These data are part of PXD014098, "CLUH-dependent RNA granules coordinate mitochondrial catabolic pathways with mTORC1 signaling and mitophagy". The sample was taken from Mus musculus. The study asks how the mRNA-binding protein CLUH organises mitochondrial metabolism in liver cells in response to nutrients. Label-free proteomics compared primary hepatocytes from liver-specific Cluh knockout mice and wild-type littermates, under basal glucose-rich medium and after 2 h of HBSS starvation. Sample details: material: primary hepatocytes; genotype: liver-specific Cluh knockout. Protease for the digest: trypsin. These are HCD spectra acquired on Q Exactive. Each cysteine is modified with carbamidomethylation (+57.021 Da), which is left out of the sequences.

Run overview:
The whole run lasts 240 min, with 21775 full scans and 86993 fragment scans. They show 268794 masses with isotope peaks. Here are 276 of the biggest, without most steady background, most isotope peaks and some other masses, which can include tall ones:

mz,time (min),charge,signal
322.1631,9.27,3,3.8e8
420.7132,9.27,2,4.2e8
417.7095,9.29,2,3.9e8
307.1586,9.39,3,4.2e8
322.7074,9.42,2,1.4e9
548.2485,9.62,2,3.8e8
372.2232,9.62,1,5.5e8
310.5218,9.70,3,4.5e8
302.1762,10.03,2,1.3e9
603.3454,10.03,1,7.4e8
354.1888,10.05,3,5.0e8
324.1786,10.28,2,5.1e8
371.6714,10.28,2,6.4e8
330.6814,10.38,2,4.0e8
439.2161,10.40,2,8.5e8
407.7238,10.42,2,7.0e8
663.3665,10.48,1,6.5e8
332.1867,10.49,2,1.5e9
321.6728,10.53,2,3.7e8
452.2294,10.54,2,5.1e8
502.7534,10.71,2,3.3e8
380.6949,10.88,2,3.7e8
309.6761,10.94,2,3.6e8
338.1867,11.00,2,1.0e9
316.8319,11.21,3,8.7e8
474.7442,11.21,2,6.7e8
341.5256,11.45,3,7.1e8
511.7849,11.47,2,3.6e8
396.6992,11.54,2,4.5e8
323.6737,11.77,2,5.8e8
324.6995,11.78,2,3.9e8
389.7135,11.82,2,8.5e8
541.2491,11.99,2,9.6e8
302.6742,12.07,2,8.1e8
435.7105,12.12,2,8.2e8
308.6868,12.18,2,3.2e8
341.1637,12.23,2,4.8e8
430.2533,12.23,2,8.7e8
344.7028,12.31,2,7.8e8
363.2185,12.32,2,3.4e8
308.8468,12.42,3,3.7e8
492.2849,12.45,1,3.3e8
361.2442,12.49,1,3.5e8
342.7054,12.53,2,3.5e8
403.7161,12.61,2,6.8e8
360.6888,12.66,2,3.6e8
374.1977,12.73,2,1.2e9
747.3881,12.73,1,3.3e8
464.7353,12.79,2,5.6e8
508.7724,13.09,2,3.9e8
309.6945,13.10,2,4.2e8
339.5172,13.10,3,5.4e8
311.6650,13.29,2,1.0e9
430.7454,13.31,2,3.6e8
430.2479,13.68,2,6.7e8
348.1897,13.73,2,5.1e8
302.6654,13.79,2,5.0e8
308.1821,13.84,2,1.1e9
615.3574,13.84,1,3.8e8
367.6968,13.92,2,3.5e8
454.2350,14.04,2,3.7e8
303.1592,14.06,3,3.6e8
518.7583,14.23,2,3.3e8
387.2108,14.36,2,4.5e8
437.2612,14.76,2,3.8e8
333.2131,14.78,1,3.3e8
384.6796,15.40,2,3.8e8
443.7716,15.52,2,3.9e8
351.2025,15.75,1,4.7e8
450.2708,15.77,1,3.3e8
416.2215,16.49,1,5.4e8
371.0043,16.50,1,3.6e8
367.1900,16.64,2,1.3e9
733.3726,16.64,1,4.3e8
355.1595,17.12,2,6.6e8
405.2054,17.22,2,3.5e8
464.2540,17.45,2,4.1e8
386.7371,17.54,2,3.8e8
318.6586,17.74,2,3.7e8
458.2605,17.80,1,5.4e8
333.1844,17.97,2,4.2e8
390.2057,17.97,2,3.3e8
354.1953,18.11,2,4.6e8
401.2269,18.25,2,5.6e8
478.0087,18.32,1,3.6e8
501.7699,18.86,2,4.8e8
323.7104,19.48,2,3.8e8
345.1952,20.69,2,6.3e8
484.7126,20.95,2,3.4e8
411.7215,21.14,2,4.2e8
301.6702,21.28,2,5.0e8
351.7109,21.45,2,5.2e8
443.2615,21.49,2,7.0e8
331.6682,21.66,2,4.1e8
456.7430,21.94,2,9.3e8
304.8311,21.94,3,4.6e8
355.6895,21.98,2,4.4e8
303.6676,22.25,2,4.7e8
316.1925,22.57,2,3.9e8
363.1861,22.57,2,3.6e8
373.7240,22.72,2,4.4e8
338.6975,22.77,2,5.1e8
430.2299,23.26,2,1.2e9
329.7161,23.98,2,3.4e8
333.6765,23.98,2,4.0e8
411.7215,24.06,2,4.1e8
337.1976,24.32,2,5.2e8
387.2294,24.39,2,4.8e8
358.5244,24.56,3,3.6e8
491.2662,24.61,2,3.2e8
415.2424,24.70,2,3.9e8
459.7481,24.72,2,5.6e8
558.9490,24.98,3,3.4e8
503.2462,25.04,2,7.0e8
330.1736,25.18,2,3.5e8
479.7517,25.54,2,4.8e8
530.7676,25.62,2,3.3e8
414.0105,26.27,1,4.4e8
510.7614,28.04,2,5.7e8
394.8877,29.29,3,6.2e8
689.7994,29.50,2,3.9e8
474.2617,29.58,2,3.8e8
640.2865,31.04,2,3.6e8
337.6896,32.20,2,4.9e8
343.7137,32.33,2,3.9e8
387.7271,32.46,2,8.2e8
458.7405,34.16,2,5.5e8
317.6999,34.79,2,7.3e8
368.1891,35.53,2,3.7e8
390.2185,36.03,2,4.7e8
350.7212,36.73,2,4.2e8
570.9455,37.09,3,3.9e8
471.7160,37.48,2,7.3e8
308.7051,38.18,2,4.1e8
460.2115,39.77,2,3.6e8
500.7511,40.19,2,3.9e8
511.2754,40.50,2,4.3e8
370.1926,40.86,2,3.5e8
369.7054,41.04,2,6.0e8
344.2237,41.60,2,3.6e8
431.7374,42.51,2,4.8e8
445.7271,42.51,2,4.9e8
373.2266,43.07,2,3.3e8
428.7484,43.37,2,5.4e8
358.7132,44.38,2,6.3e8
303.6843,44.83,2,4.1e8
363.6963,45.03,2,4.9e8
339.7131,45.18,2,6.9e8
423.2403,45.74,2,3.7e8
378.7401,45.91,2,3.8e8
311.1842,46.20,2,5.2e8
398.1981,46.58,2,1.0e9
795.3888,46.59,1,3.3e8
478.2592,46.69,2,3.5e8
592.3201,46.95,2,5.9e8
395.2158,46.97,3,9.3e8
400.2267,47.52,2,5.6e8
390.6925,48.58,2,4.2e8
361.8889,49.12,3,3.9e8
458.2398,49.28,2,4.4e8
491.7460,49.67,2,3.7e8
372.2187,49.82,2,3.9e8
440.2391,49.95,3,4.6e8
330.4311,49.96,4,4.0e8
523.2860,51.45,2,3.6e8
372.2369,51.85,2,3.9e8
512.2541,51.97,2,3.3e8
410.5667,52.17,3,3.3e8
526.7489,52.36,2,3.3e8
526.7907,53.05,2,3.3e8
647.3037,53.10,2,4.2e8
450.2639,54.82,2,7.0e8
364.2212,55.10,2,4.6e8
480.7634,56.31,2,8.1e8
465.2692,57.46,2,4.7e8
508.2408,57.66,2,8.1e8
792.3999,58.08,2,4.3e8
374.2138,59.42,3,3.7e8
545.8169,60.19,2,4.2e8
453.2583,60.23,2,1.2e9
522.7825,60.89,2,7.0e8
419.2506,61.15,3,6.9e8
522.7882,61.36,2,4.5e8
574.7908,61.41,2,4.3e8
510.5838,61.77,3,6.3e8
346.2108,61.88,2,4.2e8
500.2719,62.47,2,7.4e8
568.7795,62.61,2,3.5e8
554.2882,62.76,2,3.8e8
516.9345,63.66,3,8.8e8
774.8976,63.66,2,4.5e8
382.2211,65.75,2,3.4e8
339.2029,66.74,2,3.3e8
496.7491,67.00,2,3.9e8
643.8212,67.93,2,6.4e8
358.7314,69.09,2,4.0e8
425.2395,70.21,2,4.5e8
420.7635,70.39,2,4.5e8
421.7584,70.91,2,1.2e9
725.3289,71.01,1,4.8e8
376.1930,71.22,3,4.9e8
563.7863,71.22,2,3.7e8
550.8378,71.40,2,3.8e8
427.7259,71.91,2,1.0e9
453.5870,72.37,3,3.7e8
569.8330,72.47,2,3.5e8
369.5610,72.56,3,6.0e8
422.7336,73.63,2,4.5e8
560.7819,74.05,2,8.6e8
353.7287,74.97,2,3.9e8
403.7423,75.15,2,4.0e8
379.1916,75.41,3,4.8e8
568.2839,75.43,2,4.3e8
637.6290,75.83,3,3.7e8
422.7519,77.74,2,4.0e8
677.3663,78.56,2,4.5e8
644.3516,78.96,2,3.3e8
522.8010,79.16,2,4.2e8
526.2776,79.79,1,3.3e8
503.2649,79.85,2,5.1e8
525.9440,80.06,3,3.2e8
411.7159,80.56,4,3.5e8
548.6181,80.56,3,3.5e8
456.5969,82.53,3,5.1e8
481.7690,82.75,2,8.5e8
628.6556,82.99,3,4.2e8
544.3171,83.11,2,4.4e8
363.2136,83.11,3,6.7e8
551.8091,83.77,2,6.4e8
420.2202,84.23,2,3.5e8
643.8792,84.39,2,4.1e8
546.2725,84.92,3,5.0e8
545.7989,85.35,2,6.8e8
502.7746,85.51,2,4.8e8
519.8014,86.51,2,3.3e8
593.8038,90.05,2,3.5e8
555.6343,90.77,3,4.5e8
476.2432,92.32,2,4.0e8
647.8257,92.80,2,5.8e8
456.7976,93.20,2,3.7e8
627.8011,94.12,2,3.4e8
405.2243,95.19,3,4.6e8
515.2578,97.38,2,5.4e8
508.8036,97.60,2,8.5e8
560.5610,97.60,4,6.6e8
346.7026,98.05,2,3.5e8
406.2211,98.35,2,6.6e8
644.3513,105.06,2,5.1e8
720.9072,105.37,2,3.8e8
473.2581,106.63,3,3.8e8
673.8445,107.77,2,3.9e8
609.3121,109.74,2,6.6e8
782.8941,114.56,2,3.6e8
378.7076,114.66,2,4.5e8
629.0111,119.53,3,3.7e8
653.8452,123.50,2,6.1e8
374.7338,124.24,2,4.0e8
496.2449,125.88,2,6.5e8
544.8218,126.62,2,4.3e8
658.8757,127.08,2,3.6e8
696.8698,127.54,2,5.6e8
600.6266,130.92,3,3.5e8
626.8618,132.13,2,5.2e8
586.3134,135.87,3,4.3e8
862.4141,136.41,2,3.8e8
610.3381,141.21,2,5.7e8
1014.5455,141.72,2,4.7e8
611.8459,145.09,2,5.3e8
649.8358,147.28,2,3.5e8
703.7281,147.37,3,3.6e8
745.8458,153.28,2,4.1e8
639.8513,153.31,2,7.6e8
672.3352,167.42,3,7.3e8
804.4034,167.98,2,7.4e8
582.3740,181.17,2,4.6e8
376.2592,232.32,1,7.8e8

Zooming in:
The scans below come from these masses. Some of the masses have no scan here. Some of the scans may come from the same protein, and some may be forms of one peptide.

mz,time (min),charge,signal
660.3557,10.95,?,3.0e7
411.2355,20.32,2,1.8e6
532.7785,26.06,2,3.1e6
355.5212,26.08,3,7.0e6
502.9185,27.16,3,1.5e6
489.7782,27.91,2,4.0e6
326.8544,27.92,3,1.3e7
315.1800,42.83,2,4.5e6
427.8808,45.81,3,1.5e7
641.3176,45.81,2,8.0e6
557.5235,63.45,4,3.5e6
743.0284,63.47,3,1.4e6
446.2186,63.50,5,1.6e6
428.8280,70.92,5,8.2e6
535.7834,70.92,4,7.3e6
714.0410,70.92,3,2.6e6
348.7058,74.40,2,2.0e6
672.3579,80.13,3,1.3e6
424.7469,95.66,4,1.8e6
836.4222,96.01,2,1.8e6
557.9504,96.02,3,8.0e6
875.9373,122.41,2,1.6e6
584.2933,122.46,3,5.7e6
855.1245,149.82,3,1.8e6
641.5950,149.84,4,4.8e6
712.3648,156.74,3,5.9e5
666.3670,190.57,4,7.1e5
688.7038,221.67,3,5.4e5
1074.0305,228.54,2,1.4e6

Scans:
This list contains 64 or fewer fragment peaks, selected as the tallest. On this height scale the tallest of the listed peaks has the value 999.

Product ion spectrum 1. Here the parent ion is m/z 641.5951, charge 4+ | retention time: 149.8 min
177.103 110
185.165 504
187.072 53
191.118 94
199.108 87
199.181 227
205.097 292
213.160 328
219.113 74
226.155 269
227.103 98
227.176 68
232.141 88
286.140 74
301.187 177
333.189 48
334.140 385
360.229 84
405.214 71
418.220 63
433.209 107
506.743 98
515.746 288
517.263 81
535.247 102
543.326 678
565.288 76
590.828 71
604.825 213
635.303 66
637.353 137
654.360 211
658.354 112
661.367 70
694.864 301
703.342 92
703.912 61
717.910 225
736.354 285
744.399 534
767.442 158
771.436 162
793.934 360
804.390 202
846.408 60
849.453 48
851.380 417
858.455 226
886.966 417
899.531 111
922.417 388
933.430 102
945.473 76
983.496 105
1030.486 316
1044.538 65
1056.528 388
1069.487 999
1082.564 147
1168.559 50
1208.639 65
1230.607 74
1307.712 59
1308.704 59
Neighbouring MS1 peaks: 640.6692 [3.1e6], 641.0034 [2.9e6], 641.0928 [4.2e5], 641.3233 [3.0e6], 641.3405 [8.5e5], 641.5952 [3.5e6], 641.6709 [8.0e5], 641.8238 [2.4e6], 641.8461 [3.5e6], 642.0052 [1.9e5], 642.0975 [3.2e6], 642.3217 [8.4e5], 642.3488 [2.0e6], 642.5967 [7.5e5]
Likeliest peptide: IIPKPEFPRADGIVPETWTDGPK (highly likely, 90%)
Peak identities:
| m/z | ion |
|---|---|
| 199.181 | a2 |
| 226.155 | y2-H2O |
| 227.176 | b2 |
| 286.140 | internal-DGI |
| 301.187 | y3 |
| 506.743 | y9-H2O^2+ |
| 515.746 | y9^2+ |
| 517.263 | y5 |
| 661.367 | b12^2+ |
| 703.342 | y6 |
| 717.910 | b13^2+ |
| 767.442 | b14^2+ |
| 804.390 | y7 |
| 933.430 | y8 |
| 1030.486 | y9 |
| 1056.528 | y19^2+ |
Likely interfering peptide: IVFADGNFWGR, charge 2, m/z 641.32; its peaks: b2 213.160, y2 232.141, b3 360.229, y3 418.220, y4 565.288, y6 736.354, y7 851.380, y8 922.417, y9 1069.487, y10 1168.559

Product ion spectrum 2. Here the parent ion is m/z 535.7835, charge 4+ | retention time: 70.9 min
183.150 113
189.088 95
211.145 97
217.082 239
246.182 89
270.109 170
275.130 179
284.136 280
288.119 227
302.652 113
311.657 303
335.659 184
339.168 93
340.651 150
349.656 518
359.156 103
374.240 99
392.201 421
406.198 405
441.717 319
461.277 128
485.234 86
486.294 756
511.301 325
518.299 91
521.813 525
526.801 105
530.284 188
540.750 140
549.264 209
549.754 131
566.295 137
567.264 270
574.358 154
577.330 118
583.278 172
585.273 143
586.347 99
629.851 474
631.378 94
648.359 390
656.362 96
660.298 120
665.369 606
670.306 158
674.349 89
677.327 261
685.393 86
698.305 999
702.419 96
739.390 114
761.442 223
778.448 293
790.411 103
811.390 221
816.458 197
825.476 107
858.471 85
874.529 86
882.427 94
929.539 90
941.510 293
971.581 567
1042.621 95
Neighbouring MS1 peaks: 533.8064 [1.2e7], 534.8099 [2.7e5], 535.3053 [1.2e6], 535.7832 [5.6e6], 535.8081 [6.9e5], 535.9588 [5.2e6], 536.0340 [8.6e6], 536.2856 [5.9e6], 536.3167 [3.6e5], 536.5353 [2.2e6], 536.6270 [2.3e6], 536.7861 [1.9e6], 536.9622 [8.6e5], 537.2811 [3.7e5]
Likeliest peptide: DHRGTMIASEAPLLHHQVK (almost certain, 99%)
Peak identities:
| m/z | ion |
|---|---|
| 183.150 | internal-PL-CO |
| 189.088 | internal-SE-CO |
| 211.145 | internal-PL |
| 217.082 | internal-SE |
| 246.182 | y2 |
| 270.109 | internal-ASE-H2O |
| 275.130 | b5-H2O^2+ |
| 284.136 | b5^2+ |
| 288.119 | internal-ASE |
| 340.651 | b6-H2O^2+ |
| 349.656 | b6^2+ |
| 359.156 | internal-ASEA |
| 374.240 | y3 |
| 406.198 | b7^2+ |
| 441.717 | b8^2+ |
| 485.234 | b9^2+ |
| 486.294 | y8^2+ |
| 511.301 | y4 |
| 521.813 | y9^2+ |
| 540.750 | b10-H2O^2+ |
| 549.754 | b10^2+ |
| 567.264 | b5 |
| 577.330 | y10-H2O^2+ |
| 585.273 | b11^2+ |
| 629.851 | y11^2+ |
| 648.359 | y5 |
| 656.362 | y12-H2O^2+ |
| 665.369 | y12^2+ |
| 670.306 | a6 |
| 698.305 | b6 |
| 761.442 | y6 |
| 811.390 | b7 |
| 874.529 | y7 |
| 882.427 | b8 |
| 971.581 | y8 |
| 1042.621 | y9 |

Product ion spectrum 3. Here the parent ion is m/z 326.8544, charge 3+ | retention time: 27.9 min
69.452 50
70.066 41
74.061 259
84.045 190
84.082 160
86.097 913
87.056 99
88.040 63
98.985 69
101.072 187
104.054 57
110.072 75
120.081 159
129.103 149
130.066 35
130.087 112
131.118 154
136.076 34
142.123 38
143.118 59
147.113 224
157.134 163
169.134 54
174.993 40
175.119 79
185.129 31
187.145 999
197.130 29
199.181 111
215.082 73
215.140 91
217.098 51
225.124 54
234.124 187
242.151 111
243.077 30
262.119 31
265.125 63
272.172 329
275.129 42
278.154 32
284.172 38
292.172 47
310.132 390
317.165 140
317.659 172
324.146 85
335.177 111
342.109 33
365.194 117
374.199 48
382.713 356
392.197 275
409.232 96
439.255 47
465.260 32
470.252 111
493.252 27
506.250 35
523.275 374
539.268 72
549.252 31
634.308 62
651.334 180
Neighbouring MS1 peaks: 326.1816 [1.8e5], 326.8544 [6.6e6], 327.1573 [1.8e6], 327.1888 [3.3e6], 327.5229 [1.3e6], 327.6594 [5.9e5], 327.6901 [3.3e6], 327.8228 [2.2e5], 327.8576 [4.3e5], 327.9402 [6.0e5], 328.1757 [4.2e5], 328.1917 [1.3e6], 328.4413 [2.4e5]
Likeliest peptide: TLLQNHPR (almost certain, 99%)
Peak identities:
| m/z | ion |
|---|---|
| 70.066 | imm. P |
| 74.061 | a1 |
| 84.045 | imm. Q-NH3 |
| 86.097 | imm. L/I |
| 87.056 | imm. N |
| 101.072 | imm. Q |
| 110.072 | imm. H |
| 175.119 | y1 |
| 187.145 | a2 |
| 197.130 | b2-H2O |
| 215.140 | b2 |
| 242.151 | internal-LQ |
| 272.172 | y2 |
| 317.659 | y5-NH3^2+ |
| 374.199 | y6-NH3^2+ |
| 382.713 | y6^2+ |
| 409.232 | y3 |
| 439.255 | y7^2+ |
| 493.252 | internal-LQNH |
| 506.250 | y4-NH3 |
| 523.275 | y4 |
| 634.308 | y5-NH3 |
| 651.334 | y5 |

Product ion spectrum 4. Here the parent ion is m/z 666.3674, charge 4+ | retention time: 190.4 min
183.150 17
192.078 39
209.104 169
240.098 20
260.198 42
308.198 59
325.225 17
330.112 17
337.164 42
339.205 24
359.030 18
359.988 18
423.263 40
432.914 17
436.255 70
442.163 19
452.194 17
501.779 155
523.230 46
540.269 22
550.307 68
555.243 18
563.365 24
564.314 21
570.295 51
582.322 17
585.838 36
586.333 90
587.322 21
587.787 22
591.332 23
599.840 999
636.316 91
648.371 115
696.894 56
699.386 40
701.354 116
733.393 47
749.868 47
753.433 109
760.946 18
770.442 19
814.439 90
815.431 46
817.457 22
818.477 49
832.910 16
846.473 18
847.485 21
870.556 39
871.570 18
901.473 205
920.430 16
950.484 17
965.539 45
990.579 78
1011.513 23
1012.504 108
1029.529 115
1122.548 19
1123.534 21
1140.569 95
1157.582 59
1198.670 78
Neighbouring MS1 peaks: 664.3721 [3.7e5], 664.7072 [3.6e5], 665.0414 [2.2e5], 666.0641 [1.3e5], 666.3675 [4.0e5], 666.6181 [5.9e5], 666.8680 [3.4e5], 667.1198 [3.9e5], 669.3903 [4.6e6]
Likeliest peptide: AHQDALPRLPVPPLQQSLDYYLK (almost certain, 99%)
Peak identities:
| m/z | ion |
|---|---|
| 209.104 | b2 |
| 260.198 | y2 |
| 308.198 | internal-PPL |
| 337.164 | b3 |
| 339.205 | internal-PLQ |
| 423.263 | y3 |
| 436.255 | internal-PPLQ |
| 442.163 | internal-DYY |
| 452.194 | b4 |
| 501.779 | b9^2+ |
| 523.230 | b5 |
| 550.307 | b10^2+ |
| 563.365 | internal-PRLPV |
| 564.314 | internal-PPLQQ |
| 570.295 | y9-H2O^2+ |
| 586.333 | y4 |
| 591.332 | b11-NH3^2+ |
| 599.840 | b11^2+ |
| 636.316 | b6 |
| 648.371 | b12^2+ |
| 696.894 | b13^2+ |
| 701.354 | y5 |
| 753.433 | b14^2+ |
| 814.439 | y6 |
| 817.457 | b15^2+ |
| 901.473 | y7 |
| 965.539 | y16^2+ |
| 1011.513 | y8-H2O |
| 1012.504 | y8-NH3 |
| 1029.529 | y8 |
| 1140.569 | y9-NH3 |
| 1157.582 | y9 |
| 1198.670 | b11 |

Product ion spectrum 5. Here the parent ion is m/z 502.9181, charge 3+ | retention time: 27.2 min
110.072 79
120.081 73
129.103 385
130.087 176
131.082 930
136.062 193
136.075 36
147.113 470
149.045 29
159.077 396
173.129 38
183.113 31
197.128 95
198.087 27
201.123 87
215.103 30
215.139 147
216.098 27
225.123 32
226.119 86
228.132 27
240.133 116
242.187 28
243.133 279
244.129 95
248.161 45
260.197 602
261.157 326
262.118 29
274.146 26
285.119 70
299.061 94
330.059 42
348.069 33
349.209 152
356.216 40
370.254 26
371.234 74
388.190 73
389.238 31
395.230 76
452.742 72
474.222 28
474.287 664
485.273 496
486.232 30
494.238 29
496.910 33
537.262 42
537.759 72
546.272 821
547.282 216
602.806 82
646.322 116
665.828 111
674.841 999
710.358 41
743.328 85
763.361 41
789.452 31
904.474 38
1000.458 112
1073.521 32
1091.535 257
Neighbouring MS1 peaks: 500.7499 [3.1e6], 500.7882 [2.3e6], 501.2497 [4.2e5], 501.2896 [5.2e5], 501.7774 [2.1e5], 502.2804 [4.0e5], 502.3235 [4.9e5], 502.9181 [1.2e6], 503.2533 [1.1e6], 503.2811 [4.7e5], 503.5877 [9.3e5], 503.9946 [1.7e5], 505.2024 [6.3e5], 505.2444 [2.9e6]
Likeliest peptide: SAGSIPGERSTDTTK (almost certain, 99%)
Peak identities:
| m/z | ion |
|---|---|
| 129.103 | y1-H2O |
| 130.087 | y1-NH3 |
| 131.082 | a2 |
| 147.113 | y1 |
| 159.077 | b2 |
| 173.129 | internal-SI-CO |
| 183.113 | internal-SI-H2O |
| 198.087 | b3-H2O |
| 201.123 | internal-SI |
| 216.098 | b3 |
| 248.161 | y2 |
| 285.119 | b4-H2O |
| 349.209 | y3 |
| 496.910 | precursor-H2O^3+ |
| 537.262 | y10-H2O^2+ |
| 537.759 | y10-NH3^2+ |
| 546.272 | y10^2+ |
| 665.828 | y13-H2O^2+ |
| 674.841 | y13^2+ |
| 710.358 | y14^2+ |
| 1073.521 | y10-H2O |
| 1091.535 | y10 |

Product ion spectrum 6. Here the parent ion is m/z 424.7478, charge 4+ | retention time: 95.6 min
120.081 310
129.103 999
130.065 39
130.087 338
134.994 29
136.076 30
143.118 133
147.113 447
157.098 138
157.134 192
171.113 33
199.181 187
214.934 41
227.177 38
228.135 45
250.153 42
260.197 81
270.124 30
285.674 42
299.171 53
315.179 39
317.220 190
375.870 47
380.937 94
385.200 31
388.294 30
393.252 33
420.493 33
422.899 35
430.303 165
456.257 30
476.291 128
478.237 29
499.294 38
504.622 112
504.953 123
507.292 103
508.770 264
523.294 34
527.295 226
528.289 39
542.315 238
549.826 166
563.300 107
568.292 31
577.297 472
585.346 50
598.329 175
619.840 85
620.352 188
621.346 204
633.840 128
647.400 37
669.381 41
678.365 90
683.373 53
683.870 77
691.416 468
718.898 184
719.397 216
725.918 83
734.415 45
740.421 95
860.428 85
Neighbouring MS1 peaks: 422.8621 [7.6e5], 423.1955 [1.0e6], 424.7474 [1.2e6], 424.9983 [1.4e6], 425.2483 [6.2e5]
Likeliest peptide: AIRGEAFDRHLLGLK (almost certain, 99%)
Peak identities:
| m/z | ion |
|---|---|
| 120.081 | imm. F |
| 129.103 | y1-H2O |
| 130.087 | y1-NH3 |
| 143.118 | internal-LG-CO |
| 147.113 | y1 |
| 157.134 | a2 |
| 171.113 | internal-LG |
| 199.181 | internal-LL-CO |
| 227.177 | internal-LL |
| 260.197 | y2 |
| 317.220 | y3 |
| 385.200 | b10^3+ |
| 420.493 | precursor-NH3^4+ |
| 422.899 | b11^3+ |
| 430.303 | y4 |
| 456.257 | internal-IRGE |
| 476.291 | y8^2+ |
| 504.622 | y13^3+ |
| 504.953 | y13^3+ 13C |
| 508.770 | b9^2+ |
| 527.295 | b5 |
| 542.315 | y14^3+ |
| 549.826 | y9^2+ |
| 568.292 | b10-H2O^2+ |
| 577.297 | b10^2+ |
| 585.346 | y10^2+ |
| 598.329 | b6 |
| 633.840 | b11^2+ |
| 718.898 | b13^2+ |
| 719.397 | b13^2+ 13C |
| 860.428 | b8 |

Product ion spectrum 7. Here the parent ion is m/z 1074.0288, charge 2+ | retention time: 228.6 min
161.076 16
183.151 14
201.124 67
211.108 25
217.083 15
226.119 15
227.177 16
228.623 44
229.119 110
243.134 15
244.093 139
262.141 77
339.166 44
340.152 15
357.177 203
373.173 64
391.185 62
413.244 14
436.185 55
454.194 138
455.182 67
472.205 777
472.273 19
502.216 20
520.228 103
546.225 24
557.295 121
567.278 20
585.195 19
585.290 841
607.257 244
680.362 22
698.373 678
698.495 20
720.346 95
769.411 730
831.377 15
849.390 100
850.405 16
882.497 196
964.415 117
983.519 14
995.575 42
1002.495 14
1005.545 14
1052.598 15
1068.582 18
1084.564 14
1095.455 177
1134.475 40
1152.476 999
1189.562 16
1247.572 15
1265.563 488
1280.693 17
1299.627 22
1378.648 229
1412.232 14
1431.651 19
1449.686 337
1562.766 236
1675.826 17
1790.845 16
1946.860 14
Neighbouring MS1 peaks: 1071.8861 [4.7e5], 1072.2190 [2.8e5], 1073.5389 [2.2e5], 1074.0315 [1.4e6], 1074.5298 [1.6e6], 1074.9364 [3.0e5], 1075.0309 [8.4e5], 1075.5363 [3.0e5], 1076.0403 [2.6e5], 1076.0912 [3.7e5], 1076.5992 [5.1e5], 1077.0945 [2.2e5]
Likeliest peptide: QLDDLKGAFASLSELHCDK (about even, 60%)
Peak identities:
| m/z | ion |
|---|---|
| 262.141 | y2 |
| 339.166 | b3-H2O |
| 340.152 | b3-NH3 |
| 357.177 | b3 |
| 454.194 | b4-H2O |
| 455.182 | b4-NH3 |
| 472.205 | b4 |
| 557.295 | a5 |
| 567.278 | b5-H2O |
| 585.290 | b5 |
| 1562.766 | y14 |

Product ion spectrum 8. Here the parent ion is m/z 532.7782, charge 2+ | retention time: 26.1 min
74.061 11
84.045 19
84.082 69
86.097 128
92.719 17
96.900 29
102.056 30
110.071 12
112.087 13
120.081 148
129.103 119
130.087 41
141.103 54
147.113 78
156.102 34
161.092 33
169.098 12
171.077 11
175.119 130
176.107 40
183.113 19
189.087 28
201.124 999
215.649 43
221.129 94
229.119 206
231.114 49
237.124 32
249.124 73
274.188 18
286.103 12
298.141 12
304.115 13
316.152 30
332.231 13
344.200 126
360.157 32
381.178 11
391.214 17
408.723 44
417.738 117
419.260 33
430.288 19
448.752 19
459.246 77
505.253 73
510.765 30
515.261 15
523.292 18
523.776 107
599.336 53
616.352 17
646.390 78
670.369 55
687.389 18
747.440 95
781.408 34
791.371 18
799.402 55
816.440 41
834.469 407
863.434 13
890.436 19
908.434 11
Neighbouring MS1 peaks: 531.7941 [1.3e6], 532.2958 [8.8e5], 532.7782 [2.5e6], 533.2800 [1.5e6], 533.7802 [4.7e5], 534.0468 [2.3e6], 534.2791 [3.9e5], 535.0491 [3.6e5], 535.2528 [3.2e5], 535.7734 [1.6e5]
Likeliest peptide: FTEAGERVR (almost certain, 99%)
Peak identities:
| m/z | ion |
|---|---|
| 74.061 | imm. T |
| 84.045 | imm. E-H2O |
| 102.056 | imm. E |
| 112.087 | imm. R-NH3 |
| 120.081 | imm. F |
| 175.119 | y1 |
| 221.129 | a2 |
| 231.114 | b2-H2O |
| 249.124 | b2 |
| 274.188 | y2 |
| 344.200 | y6^2+ |
| 360.157 | b3-H2O |
| 408.723 | y7^2+ |
| 430.288 | y3 |
| 459.246 | y8^2+ |
| 523.776 | precursor-H2O^2+ |
| 599.336 | y5-NH3 |
| 616.352 | y5 |
| 670.369 | y6-NH3 |
| 687.389 | y6 |
| 791.371 | b7 |
| 799.402 | y7-NH3 |
| 816.440 | y7 |
| 890.436 | b8 |

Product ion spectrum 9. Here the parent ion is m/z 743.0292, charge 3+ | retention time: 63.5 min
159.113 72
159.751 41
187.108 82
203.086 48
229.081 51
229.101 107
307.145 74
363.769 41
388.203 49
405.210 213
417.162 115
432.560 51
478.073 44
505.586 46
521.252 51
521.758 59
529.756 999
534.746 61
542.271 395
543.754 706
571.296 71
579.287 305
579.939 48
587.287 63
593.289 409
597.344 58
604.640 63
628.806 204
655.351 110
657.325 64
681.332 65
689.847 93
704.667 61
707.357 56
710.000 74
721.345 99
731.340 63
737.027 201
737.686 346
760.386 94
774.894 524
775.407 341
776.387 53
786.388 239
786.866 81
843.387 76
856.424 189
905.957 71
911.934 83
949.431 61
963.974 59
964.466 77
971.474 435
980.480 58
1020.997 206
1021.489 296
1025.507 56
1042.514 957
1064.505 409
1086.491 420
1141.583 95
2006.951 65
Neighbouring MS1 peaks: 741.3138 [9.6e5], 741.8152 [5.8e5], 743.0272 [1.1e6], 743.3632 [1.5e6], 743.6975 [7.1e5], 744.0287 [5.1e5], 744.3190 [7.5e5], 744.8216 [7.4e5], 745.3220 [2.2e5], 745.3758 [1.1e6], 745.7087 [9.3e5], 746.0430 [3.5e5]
Likeliest peptide: VSDDVYRNHVAGQMLHGGGSK (almost certain, 99%)
Peak identities:
| m/z | ion |
|---|---|
| 159.113 | a2 |
| 187.108 | b2 |
| 405.210 | y5 |
| 417.162 | b4 |
| 521.758 | y11^2+ |
| 534.746 | b9-H2O^2+ |
| 542.271 | y6 |
| 543.754 | b9^2+ |
| 571.296 | y12^2+ |
| 593.289 | b10^2+ |
| 628.806 | b11^2+ |
| 655.351 | y7 |
| 657.325 | b12^2+ |
| 721.345 | b13^2+ |
| 737.027 | precursor-H2O^3+ |
| 774.894 | y15^2+ |
| 786.388 | y8 |
| 786.866 | b14^2+ |
| 856.424 | y16^2+ |
| 905.957 | y17^2+ |
| 911.934 | b16^2+ |
| 949.431 | b8 |
| 971.474 | y10 |
| 1020.997 | y19^2+ |
| 1042.514 | y11 |
| 1064.505 | y20^2+ |
| 1086.491 | b9 |
| 1141.583 | y12 |

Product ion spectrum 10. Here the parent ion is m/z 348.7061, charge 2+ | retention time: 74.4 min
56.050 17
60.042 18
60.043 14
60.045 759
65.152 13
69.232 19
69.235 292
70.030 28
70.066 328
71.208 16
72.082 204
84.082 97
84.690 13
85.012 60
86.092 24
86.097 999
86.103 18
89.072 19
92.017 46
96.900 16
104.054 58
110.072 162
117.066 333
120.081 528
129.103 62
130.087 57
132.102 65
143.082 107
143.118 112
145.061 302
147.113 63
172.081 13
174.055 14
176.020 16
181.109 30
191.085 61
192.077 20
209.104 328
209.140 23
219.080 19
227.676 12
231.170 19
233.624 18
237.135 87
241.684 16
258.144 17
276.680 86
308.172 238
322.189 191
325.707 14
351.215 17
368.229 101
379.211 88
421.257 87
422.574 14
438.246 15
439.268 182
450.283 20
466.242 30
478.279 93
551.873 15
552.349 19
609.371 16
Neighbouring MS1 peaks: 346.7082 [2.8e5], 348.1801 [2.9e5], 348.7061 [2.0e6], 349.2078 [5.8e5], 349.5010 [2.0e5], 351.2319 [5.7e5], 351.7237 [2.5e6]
Likeliest peptide: SGLAHVL (almost certain, 98%)
Peak identities:
| m/z | ion |
|---|---|
| 60.045 | a1 |
| 72.082 | imm. V |
| 86.097 | imm. L/I |
| 110.072 | imm. H |
| 117.066 | a2 |
| 132.102 | y1 |
| 145.061 | b2 |
| 181.109 | internal-AH-CO |
| 209.104 | internal-AH |
| 209.140 | internal-HV-CO |
| 231.170 | y2 |
| 233.624 | b5^2+ |
| 237.135 | internal-HV |
| 258.144 | b3 |
| 276.680 | y5^2+ |
| 308.172 | internal-AHV |
| 322.189 | internal-LAH |
| 368.229 | y3 |
| 379.211 | internal-GLAH |
| 421.257 | y4-H2O |
| 438.246 | a5 |
| 439.268 | y4 |
| 466.242 | b5 |
| 552.349 | y5 |
| 609.371 | y6 |

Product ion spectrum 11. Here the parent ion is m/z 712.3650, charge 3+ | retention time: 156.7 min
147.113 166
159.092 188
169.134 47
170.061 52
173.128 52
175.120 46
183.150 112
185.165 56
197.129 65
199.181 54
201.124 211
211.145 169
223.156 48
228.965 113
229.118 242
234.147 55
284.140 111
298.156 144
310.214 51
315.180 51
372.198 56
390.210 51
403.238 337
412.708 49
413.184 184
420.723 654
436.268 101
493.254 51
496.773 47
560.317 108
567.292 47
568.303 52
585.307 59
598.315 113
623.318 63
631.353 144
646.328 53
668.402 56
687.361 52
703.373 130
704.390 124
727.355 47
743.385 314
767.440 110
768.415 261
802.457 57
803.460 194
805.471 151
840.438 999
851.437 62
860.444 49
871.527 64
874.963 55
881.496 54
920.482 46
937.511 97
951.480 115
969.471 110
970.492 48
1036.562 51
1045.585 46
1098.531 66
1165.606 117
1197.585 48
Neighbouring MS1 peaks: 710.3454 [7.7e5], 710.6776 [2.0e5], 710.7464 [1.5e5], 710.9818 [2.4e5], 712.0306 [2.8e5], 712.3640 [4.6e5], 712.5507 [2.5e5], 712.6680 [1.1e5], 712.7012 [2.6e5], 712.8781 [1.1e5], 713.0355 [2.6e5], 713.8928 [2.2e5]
Likeliest peptide: no peptide assigned

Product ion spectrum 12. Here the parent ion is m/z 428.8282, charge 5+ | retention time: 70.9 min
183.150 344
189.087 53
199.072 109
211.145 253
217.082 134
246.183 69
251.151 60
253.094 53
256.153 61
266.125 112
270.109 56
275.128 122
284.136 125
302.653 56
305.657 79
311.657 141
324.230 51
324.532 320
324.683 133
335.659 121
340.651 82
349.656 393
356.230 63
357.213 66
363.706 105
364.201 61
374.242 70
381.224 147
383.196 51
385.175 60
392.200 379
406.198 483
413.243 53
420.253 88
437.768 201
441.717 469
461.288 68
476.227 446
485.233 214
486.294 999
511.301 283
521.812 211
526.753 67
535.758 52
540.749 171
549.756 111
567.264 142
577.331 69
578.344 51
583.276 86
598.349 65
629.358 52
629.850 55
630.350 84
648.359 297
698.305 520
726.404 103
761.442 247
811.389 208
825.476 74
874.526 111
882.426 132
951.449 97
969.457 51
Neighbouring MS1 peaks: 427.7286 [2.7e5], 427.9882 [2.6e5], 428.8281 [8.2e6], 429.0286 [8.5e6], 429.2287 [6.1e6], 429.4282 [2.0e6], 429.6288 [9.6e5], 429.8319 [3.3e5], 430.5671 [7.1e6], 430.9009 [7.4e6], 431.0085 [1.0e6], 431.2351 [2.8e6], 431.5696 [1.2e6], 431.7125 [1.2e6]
Same neutral mass as scan 2, in a different charge state and at about the same time. Shared peaks include scan 2's y3, y4, y5, y6, y7, y8^2+, y9^2+ and y11^2+.
Likeliest peptide: DHRGTMIASEAPLLHHQVK (almost certain, 99%)
Peak identities:
| m/z | ion |
|---|---|
| 183.150 | internal-PL-CO |
| 189.087 | internal-SE-CO |
| 199.072 | internal-SE-H2O |
| 211.145 | internal-PL |
| 217.082 | internal-SE |
| 246.183 | y2 |
| 251.151 | internal-LH |
| 253.094 | b2 |
| 256.153 | y4^2+ |
| 266.125 | internal-HQ |
| 275.128 | b5-H2O^2+ |
| 284.136 | b5^2+ |
| 324.230 | internal-PLL |
| 324.532 | y8^3+ |
| 324.683 | y5^2+ |
| 340.651 | b6-H2O^2+ |
| 349.656 | b6^2+ |
| 356.230 | y3-H2O |
| 357.213 | y3-NH3 |
| 374.242 | y3 |
| 381.224 | y6^2+ |
| 385.175 | internal-SEAP |
| 406.198 | b7^2+ |
| 437.768 | y7^2+ |
| 441.717 | b8^2+ |
| 461.288 | internal-PLLH |
| 476.227 | b9-H2O^2+ |
| 485.233 | b9^2+ |
| 486.294 | y8^2+ |
| 511.301 | y4 |
| 521.812 | y9^2+ |
| 540.749 | b10-H2O^2+ |
| 549.756 | b10^2+ |
| 567.264 | b5 |
| 577.331 | y10-H2O^2+ |
| 598.349 | internal-PLLHH |
| 629.850 | y11^2+ |
| 630.350 | y11^2+ 13C |
| 648.359 | y5 |
| 698.305 | b6 |
| 726.404 | internal-PLLHHQ |
| 761.442 | y6 |
| 811.389 | b7 |
| 874.526 | y7 |
| 882.426 | b8 |
| 951.449 | b9-H2O |
| 969.457 | b9 |

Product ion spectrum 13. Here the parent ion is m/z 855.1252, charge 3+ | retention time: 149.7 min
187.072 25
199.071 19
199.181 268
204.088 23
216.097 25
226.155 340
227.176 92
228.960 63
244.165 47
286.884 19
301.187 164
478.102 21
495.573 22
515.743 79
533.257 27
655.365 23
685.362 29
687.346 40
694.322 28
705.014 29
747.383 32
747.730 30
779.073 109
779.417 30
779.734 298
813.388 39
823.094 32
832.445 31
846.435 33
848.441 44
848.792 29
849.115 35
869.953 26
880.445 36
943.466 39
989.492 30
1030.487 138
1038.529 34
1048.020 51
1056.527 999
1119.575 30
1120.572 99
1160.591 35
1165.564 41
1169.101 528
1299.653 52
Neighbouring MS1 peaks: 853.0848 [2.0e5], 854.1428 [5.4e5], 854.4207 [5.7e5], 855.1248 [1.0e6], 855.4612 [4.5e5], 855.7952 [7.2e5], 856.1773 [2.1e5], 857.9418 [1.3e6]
Same neutral mass as scan 1, at another charge and at about the same time. The peaks in common include that scan's b2, y3, y9, y9^2+ and y19^2+.
Likeliest peptide: IIPKPEFPRADGIVPETWTDGPK (highly likely, 90%)
Peak identities:
| m/z | ion |
|---|---|
| 187.072 | internal-AD |
| 199.181 | a2 |
| 226.155 | y2-H2O |
| 227.176 | b2 |
| 244.165 | y2 |
| 301.187 | y3 |
| 515.743 | y9^2+ |
| 747.383 | y20^3+ |
| 779.734 | y21^3+ |
| 849.115 | precursor-H2O^3+ |
| 869.953 | y16^2+ |
| 943.466 | y17^2+ |
| 1030.487 | y9 |
| 1048.020 | y19-NH3^2+ |
| 1056.527 | y19^2+ |
| 1120.572 | y20^2+ |
| 1160.591 | b21^2+ |
| 1169.101 | y21^2+ |
| 1299.653 | y12 |

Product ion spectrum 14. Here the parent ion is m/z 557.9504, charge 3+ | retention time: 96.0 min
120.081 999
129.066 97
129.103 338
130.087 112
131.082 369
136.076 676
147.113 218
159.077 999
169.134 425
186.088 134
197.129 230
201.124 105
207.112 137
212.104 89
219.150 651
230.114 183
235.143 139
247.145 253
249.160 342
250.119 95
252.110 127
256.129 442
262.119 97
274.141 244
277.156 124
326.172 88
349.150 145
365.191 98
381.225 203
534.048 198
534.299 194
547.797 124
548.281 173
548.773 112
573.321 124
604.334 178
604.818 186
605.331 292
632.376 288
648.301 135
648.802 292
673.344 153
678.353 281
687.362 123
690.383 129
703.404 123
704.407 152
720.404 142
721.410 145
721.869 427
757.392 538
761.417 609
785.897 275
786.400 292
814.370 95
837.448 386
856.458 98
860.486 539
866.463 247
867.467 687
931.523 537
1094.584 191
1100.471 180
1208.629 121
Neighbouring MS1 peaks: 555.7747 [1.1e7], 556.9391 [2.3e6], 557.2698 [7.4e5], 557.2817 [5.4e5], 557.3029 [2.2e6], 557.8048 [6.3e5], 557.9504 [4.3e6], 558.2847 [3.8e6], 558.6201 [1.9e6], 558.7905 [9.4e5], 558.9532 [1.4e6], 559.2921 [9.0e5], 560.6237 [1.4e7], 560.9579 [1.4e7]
Likeliest peptide: TGASFNYAVESIREK (almost certain, 99%)
Peak identities:
| m/z | ion |
|---|---|
| 120.081 | imm. F |
| 129.066 | internal-GA |
| 129.103 | y1-H2O |
| 130.087 | y1-NH3 |
| 131.082 | a2 |
| 136.076 | imm. Y |
| 147.113 | y1 |
| 159.077 | b2 |
| 201.124 | internal-SI |
| 212.104 | b3-H2O |
| 230.114 | b3 |
| 262.119 | internal-FN |
| 349.150 | internal-SFN |
| 547.797 | y9^2+ |
| 604.818 | y10^2+ |
| 632.376 | y5 |
| 678.353 | y11^2+ |
| 721.869 | y12^2+ |
| 757.392 | y13^2+ |
| 761.417 | y6 |
| 785.897 | y14^2+ |
| 786.400 | y14^2+ 13C |
| 860.486 | y7 |
| 931.523 | y8 |
| 1094.584 | y9 |
| 1208.629 | y10 |

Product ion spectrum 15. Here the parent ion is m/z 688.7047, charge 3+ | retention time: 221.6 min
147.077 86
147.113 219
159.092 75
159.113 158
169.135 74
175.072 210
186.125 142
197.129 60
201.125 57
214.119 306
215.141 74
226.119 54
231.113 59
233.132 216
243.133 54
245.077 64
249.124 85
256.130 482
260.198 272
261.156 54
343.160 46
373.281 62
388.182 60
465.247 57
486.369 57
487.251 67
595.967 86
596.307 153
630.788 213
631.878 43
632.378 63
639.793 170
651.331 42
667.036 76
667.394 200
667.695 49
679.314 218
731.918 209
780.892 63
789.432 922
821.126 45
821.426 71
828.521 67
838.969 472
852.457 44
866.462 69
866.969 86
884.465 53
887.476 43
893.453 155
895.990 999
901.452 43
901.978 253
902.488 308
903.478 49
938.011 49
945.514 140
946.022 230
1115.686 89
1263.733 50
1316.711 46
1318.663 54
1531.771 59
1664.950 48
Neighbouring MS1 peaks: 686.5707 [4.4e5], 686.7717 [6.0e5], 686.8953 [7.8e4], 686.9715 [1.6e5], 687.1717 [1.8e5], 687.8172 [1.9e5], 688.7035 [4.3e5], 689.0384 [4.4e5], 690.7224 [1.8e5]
Likeliest peptide: SSVNVDEAFSSLARDILLK (almost certain, 99%)
Peak identities:
| m/z | ion |
|---|---|
| 147.077 | a2 |
| 147.113 | y1 |
| 175.072 | b2 |
| 186.125 | internal-VN-CO |
| 201.125 | internal-SL |
| 214.119 | internal-VN |
| 245.077 | internal-DE |
| 256.130 | b3-H2O |
| 260.198 | y2 |
| 373.281 | y3 |
| 388.182 | b4 |
| 486.369 | y4 |
| 487.251 | b5 |
| 631.878 | y11^2+ |
| 632.378 | y11^2+ 13C |
| 667.394 | y12^2+ |
| 731.918 | y13^2+ |
| 789.432 | y14^2+ |
| 828.521 | y7 |
| 838.969 | y15^2+ |
| 887.476 | y16-NH3^2+ |
| 895.990 | y16^2+ |
| 945.514 | y17^2+ |
| 946.022 | y17^2+ 13C |
| 1115.686 | y10 |

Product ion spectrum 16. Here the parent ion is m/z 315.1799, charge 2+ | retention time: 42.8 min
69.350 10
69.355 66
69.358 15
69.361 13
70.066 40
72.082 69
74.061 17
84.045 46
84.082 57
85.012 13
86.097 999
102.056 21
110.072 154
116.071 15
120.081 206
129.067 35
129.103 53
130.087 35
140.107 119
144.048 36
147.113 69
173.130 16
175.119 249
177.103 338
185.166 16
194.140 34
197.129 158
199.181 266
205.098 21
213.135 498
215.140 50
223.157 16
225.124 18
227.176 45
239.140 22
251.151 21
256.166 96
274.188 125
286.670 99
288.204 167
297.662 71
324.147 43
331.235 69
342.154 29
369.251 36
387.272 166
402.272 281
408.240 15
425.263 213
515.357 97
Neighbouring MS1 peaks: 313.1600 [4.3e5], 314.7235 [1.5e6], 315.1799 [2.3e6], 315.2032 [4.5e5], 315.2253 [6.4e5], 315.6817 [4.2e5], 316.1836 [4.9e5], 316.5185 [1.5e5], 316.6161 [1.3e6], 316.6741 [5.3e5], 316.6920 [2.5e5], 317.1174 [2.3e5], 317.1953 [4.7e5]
Likeliest peptide: unknown

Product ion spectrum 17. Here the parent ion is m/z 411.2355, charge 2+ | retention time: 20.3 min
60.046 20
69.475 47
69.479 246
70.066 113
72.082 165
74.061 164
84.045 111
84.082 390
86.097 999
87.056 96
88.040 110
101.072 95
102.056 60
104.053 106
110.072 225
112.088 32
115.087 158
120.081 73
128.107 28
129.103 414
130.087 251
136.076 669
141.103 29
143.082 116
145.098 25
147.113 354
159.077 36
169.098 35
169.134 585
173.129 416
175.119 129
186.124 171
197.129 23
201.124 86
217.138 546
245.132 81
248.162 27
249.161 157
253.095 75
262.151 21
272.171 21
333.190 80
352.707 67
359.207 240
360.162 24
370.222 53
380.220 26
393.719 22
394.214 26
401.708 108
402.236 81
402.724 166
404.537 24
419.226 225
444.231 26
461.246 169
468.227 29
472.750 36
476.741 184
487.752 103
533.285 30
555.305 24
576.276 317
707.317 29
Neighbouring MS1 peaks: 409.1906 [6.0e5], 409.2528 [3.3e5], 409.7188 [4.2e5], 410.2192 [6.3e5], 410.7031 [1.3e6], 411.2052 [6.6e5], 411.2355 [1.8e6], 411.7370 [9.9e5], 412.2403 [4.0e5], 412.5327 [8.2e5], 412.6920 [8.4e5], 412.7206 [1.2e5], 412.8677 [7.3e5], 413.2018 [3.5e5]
Likeliest peptide: no reliable match

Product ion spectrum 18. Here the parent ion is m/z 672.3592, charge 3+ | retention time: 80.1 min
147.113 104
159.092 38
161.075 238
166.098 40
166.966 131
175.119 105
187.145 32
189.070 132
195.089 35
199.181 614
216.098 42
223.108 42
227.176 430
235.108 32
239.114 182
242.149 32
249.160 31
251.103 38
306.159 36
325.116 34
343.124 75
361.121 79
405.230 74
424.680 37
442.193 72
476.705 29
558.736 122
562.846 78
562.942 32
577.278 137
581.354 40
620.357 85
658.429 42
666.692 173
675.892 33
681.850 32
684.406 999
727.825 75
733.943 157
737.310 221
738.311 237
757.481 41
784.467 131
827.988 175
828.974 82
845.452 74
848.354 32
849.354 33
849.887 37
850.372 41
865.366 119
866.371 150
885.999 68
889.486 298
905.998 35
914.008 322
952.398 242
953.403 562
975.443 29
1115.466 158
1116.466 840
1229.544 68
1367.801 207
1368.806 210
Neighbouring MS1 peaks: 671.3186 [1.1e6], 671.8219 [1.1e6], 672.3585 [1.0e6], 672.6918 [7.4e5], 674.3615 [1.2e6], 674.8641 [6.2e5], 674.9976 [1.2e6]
Likeliest peptide: GMGDSTVPEQQKVELLRK (highly likely, 90%)
Peak identities:
| m/z | ion |
|---|---|
| 147.113 | y1 |
| 161.075 | a2 |
| 189.070 | b2 |
| 361.121 | b4 |
| 562.846 | y9-NH3^2+ |
| 658.429 | y5 |
| 666.692 | precursor-NH3^3+ |
| 675.892 | y11-NH3^2+ |
| 684.406 | y11^2+ |
| 733.943 | y12^2+ |
| 784.467 | y13^2+ |
| 827.988 | y14^2+ |
| 914.008 | y16^2+ |
| 1367.801 | y11 |
| 1368.806 | y11 13C |
Likely interfering peptide: ILYSQCGDVMR, charge 2, m/z 671.32; its peaks: y1 175.119, b2 227.176, y2 306.159, y3 405.230, y5 577.278, y6 737.310, y7 865.366, y8 952.398, y9 1115.466

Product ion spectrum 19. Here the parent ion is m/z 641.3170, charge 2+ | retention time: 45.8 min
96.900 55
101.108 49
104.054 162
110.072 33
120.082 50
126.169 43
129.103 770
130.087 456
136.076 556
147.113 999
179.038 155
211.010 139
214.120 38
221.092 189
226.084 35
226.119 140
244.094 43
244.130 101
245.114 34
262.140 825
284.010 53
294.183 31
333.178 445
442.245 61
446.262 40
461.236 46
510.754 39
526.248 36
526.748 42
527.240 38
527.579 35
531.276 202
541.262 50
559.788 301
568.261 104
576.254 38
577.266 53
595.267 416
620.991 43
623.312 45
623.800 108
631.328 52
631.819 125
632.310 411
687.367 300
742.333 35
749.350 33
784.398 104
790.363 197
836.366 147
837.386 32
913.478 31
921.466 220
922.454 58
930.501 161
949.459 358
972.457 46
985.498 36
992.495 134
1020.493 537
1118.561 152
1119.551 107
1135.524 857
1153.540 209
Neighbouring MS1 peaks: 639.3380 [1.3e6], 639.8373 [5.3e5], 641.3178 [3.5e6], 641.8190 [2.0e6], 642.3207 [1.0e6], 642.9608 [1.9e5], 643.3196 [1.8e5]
Likeliest peptide: YGMSRPGSIADK (almost certain, 99%)
Peak identities:
| m/z | ion |
|---|---|
| 101.108 | imm. K |
| 104.054 | imm. M |
| 129.103 | y1-H2O |
| 130.087 | y1-NH3 |
| 136.076 | imm. Y |
| 147.113 | y1 |
| 221.092 | b2 |
| 244.130 | y2-H2O |
| 245.114 | y2-NH3 |
| 262.140 | y2 |
| 333.178 | y3 |
| 446.262 | y4 |
| 510.754 | b10^2+ |
| 531.276 | y10^2+ |
| 541.262 | internal-PGSIAD |
| 559.788 | y11^2+ |
| 568.261 | b11^2+ |
| 595.267 | b5 |
| 632.310 | precursor-H2O^2+ |
| 687.367 | y7 |
| 749.350 | b7 |
| 836.366 | b8 |
| 913.478 | y9-NH3 |
| 921.466 | a9 |
| 930.501 | y9 |
| 949.459 | b9 |
| 992.495 | a10 |
| 1020.493 | b10 |
| 1118.561 | y11 |
| 1135.524 | b11 |

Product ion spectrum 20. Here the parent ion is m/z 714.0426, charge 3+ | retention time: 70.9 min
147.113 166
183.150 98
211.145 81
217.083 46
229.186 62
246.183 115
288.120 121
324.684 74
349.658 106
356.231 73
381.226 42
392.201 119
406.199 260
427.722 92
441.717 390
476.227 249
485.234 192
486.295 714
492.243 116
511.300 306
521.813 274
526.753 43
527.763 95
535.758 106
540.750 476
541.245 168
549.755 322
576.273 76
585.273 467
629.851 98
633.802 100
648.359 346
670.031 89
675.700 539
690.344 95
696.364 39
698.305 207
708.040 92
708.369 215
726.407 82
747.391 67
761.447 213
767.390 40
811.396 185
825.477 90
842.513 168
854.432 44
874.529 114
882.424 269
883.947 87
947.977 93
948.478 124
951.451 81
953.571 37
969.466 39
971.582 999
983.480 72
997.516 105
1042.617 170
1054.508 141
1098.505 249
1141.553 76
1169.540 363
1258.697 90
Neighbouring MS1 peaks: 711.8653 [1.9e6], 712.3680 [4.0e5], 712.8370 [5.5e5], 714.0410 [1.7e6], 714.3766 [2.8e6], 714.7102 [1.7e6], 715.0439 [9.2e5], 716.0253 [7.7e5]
Same neutral mass as scan 2, at another charge and at about the same time. Shared peaks include that scan's y5, y6, y7, y8, y8^2+, y9, y9^2+ and y11^2+.
Likeliest peptide: DHRGTMIASEAPLLHHQVK (almost certain, 99%)
Peak identities:
| m/z | ion |
|---|---|
| 147.113 | y1 |
| 183.150 | internal-PL-CO |
| 211.145 | internal-PL |
| 217.083 | internal-SE |
| 246.183 | y2 |
| 288.120 | internal-ASE |
| 324.684 | y5^2+ |
| 349.658 | b6^2+ |
| 356.231 | y3-H2O |
| 381.226 | y6^2+ |
| 406.199 | b7^2+ |
| 441.717 | b8^2+ |
| 476.227 | b9-H2O^2+ |
| 485.234 | b9^2+ |
| 486.295 | y8^2+ |
| 511.300 | y4 |
| 521.813 | y9^2+ |
| 540.750 | b10-H2O^2+ |
| 541.245 | b10-NH3^2+ |
| 549.755 | b10^2+ |
| 576.273 | b11-H2O^2+ |
| 585.273 | b11^2+ |
| 629.851 | y11^2+ |
| 633.802 | b12^2+ |
| 648.359 | y5 |
| 675.700 | y18^3+ |
| 690.344 | b13^2+ |
| 698.305 | b6 |
| 708.040 | precursor-H2O^3+ |
| 708.369 | precursor-NH3^3+ |
| 726.407 | internal-PLLHHQ |
| 761.447 | y6 |
| 811.396 | b7 |
| 854.432 | a8 |
| 874.529 | y7 |
| 882.424 | b8 |
| 883.947 | b16^2+ |
| 947.977 | b17^2+ |
| 948.478 | b17^2+ 13C |
| 951.451 | b9-H2O |
| 969.466 | b9 |
| 971.582 | y8 |
| 997.516 | b18^2+ |
| 1042.617 | y9 |
| 1098.505 | b10 |
| 1141.553 | a11 |
| 1169.540 | b11 |
| 1258.697 | y11 |

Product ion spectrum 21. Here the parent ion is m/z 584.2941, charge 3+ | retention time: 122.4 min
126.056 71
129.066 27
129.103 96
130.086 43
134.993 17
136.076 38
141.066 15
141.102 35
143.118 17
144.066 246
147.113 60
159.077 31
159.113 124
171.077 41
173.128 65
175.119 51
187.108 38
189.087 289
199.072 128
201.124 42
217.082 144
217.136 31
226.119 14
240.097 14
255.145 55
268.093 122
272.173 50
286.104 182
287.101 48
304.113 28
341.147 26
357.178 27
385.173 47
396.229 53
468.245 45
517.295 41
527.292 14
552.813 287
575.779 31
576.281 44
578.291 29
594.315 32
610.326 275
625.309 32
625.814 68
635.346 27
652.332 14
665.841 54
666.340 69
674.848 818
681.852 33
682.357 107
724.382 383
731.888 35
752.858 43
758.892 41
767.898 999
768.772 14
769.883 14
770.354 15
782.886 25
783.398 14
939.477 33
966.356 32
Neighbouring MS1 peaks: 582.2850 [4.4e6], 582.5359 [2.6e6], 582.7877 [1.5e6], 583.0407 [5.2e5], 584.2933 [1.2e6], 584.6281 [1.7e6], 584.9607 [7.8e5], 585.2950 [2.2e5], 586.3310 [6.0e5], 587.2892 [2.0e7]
Likeliest peptide: DTSVEDALERTYVPR (almost certain, 99%)
Peak identities:
| m/z | ion |
|---|---|
| 136.076 | imm. Y |
| 159.113 | internal-SV-CO |
| 175.119 | y1 |
| 187.108 | internal-SV |
| 189.087 | a2 |
| 199.072 | b2-H2O |
| 217.082 | b2 |
| 255.145 | y2-NH3 |
| 272.173 | y2 |
| 286.104 | b3-H2O |
| 304.113 | b3 |
| 385.173 | b4-H2O |
| 396.229 | y6^2+ |
| 517.295 | y8^2+ |
| 552.813 | y9^2+ |
| 578.291 | precursor-H2O^3+ |
| 610.326 | y10^2+ |
| 635.346 | y5 |
| 665.841 | y11-H2O^2+ |
| 666.340 | y11-NH3^2+ |
| 674.848 | y11^2+ |
| 724.382 | y12^2+ |
| 758.892 | y13-H2O^2+ |
| 767.898 | y13^2+ |

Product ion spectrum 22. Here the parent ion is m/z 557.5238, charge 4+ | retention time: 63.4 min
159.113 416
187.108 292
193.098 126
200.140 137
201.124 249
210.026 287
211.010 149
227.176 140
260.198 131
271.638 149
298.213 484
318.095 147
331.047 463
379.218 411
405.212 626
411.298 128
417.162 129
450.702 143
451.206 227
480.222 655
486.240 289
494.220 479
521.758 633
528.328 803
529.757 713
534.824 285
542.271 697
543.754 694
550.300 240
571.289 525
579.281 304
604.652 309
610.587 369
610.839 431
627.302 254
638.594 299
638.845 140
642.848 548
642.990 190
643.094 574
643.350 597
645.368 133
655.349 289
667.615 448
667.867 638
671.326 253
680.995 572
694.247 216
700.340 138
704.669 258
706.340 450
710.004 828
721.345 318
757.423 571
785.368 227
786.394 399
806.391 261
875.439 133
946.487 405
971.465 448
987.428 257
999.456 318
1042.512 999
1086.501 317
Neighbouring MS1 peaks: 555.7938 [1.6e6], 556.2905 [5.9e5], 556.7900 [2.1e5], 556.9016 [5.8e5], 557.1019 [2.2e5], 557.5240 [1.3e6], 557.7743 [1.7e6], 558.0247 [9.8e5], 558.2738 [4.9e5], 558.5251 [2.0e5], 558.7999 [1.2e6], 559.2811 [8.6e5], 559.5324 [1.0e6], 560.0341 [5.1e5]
Same neutral mass as scan 9, at another charge and at about the same time. The peaks in common include that scan's y5, y6, y7, y8, y10, y11, y11^2+ and y12^2+.
Likeliest peptide: VSDDVYRNHVAGQMLHGGGSK (almost certain, 99%)
Peak identities:
| m/z | ion |
|---|---|
| 159.113 | a2 |
| 187.108 | b2 |
| 271.638 | y6^2+ |
| 318.095 | internal-SDD |
| 405.212 | y5 |
| 417.162 | b4 |
| 486.240 | y10^2+ |
| 521.758 | y11^2+ |
| 542.271 | y6 |
| 543.754 | b9^2+ |
| 571.289 | y12^2+ |
| 627.302 | b17^3+ |
| 655.349 | y7 |
| 680.995 | y19^3+ |
| 710.004 | y20^3+ |
| 721.345 | b13^2+ |
| 786.394 | y8 |
| 971.465 | y10 |
| 1042.512 | y11 |
| 1086.501 | b9 |

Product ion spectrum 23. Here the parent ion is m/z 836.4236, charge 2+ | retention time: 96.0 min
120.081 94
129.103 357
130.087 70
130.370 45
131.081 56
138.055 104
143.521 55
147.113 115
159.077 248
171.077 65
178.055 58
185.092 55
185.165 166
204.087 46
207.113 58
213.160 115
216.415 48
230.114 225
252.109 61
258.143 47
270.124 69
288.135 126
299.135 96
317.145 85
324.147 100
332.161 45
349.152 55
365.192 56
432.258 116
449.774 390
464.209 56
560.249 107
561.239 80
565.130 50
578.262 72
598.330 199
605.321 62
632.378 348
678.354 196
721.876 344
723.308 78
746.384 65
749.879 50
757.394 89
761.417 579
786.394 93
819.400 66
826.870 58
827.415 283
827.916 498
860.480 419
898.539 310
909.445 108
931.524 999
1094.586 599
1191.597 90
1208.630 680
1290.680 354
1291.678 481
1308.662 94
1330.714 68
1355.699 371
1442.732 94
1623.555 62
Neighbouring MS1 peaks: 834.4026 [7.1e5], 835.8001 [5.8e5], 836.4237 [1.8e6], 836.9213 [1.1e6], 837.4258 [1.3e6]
Same neutral mass as scan 14, at another charge and at about the same time. Recurring here: that scan's y6, y7, y8, y9, y10, y11^2+, y12^2+ and y13^2+.
Likeliest peptide: TGASFNYAVESIREK (almost certain, 99%)
Peak identities:
| m/z | ion |
|---|---|
| 120.081 | imm. F |
| 129.103 | y1-H2O |
| 130.087 | y1-NH3 |
| 131.081 | a2 |
| 147.113 | y1 |
| 159.077 | b2 |
| 230.114 | b3 |
| 258.143 | y2-H2O |
| 299.135 | b4-H2O |
| 317.145 | b4 |
| 349.152 | internal-SFN |
| 432.258 | y3 |
| 560.249 | b6-H2O |
| 561.239 | b6-NH3 |
| 578.262 | b6 |
| 632.378 | y5 |
| 678.354 | y11^2+ |
| 721.876 | y12^2+ |
| 723.308 | b7-H2O |
| 757.394 | y13^2+ |
| 761.417 | y6 |
| 827.415 | precursor-H2O^2+ |
| 827.916 | precursor-NH3^2+ |
| 860.480 | y7 |
| 931.524 | y8 |
| 1094.586 | y9 |
| 1191.597 | y10-NH3 |
| 1208.630 | y10 |
| 1355.699 | y11 |
| 1442.732 | y12 |

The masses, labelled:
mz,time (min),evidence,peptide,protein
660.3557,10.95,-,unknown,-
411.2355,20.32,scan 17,unknown,-
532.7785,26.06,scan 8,FTEAGERVR,Mrpl24
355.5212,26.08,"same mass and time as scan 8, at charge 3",FTEAGERVR,Mrpl24
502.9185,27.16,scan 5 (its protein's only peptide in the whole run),SAGSIPGERSTDTTK,Rela (rests on one peptide)
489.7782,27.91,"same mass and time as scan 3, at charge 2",TLLQNHPR,Crat
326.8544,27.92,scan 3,TLLQNHPR,Crat
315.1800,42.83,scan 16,unknown,-
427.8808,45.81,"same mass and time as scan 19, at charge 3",YGMSRPGSIADK,Mrpl24
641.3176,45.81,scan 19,YGMSRPGSIADK,Mrpl24
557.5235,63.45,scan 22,VSDDVYRNHVAGQMLHGGGSK,Crat
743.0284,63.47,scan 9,VSDDVYRNHVAGQMLHGGGSK,Crat
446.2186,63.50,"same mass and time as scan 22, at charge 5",VSDDVYRNHVAGQMLHGGGSK,Crat
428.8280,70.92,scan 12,DHRGTMIASEAPLLHHQVK,Mrpl24
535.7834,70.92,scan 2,DHRGTMIASEAPLLHHQVK,Mrpl24
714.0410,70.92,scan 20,DHRGTMIASEAPLLHHQVK,Mrpl24
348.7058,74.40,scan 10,SGLAHVL,Gfm2
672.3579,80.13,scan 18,GMGDSTVPEQQKVELLRK,Crat
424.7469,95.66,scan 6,AIRGEAFDRHLLGLK,Crat
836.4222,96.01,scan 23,TGASFNYAVESIREK,Gfm2
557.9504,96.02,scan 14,TGASFNYAVESIREK,Gfm2
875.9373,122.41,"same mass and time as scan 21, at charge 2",DTSVEDALERTYVPR,Mrpl24
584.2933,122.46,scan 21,DTSVEDALERTYVPR,Mrpl24
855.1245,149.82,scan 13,IIPKPEFPRADGIVPETWTDGPK,Mrpl24
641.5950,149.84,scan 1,IIPKPEFPRADGIVPETWTDGPK,Mrpl24
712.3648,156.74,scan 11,unknown,-
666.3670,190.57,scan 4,AHQDALPRLPVPPLQQSLDYYLK,Crat
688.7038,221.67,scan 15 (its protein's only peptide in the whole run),SSVNVDEAFSSLARDILLK,Rab13 (rests on one peptide)
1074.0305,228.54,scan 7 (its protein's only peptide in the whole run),QLDDLKGAFASLSELHCDK (uncertain),"Hemoglobin fetal subunit beta (P02081) of Bos taurus (or a close relative), a contaminant, if the peptide is right (rests on one peptide)"

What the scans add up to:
- Scans 1, 2, 8, 12, 13, 19, 20 and 21: 5 peptides of Large ribosomal subunit protein uL24m (Mrpl24, Q9CQ06). These scans cover residues 21-32, 103-121, 137-145 and 153-190 of its 216 residues.
- Scans 3, 4, 6, 9, 18 and 22: 5 peptides of Carnitine O-acetyltransferase (Crat, P47934). These scans cover residues 30-52, 295-315, 481-498, 510-524 and 616-623 of its 626 residues.
- Scans 10, 14 and 23: 2 peptides of Ribosome-releasing factor 2, mitochondrial (Gfm2, Q8R2Q4). These scans cover residues 200-214 and 773-779 of its 779 residues.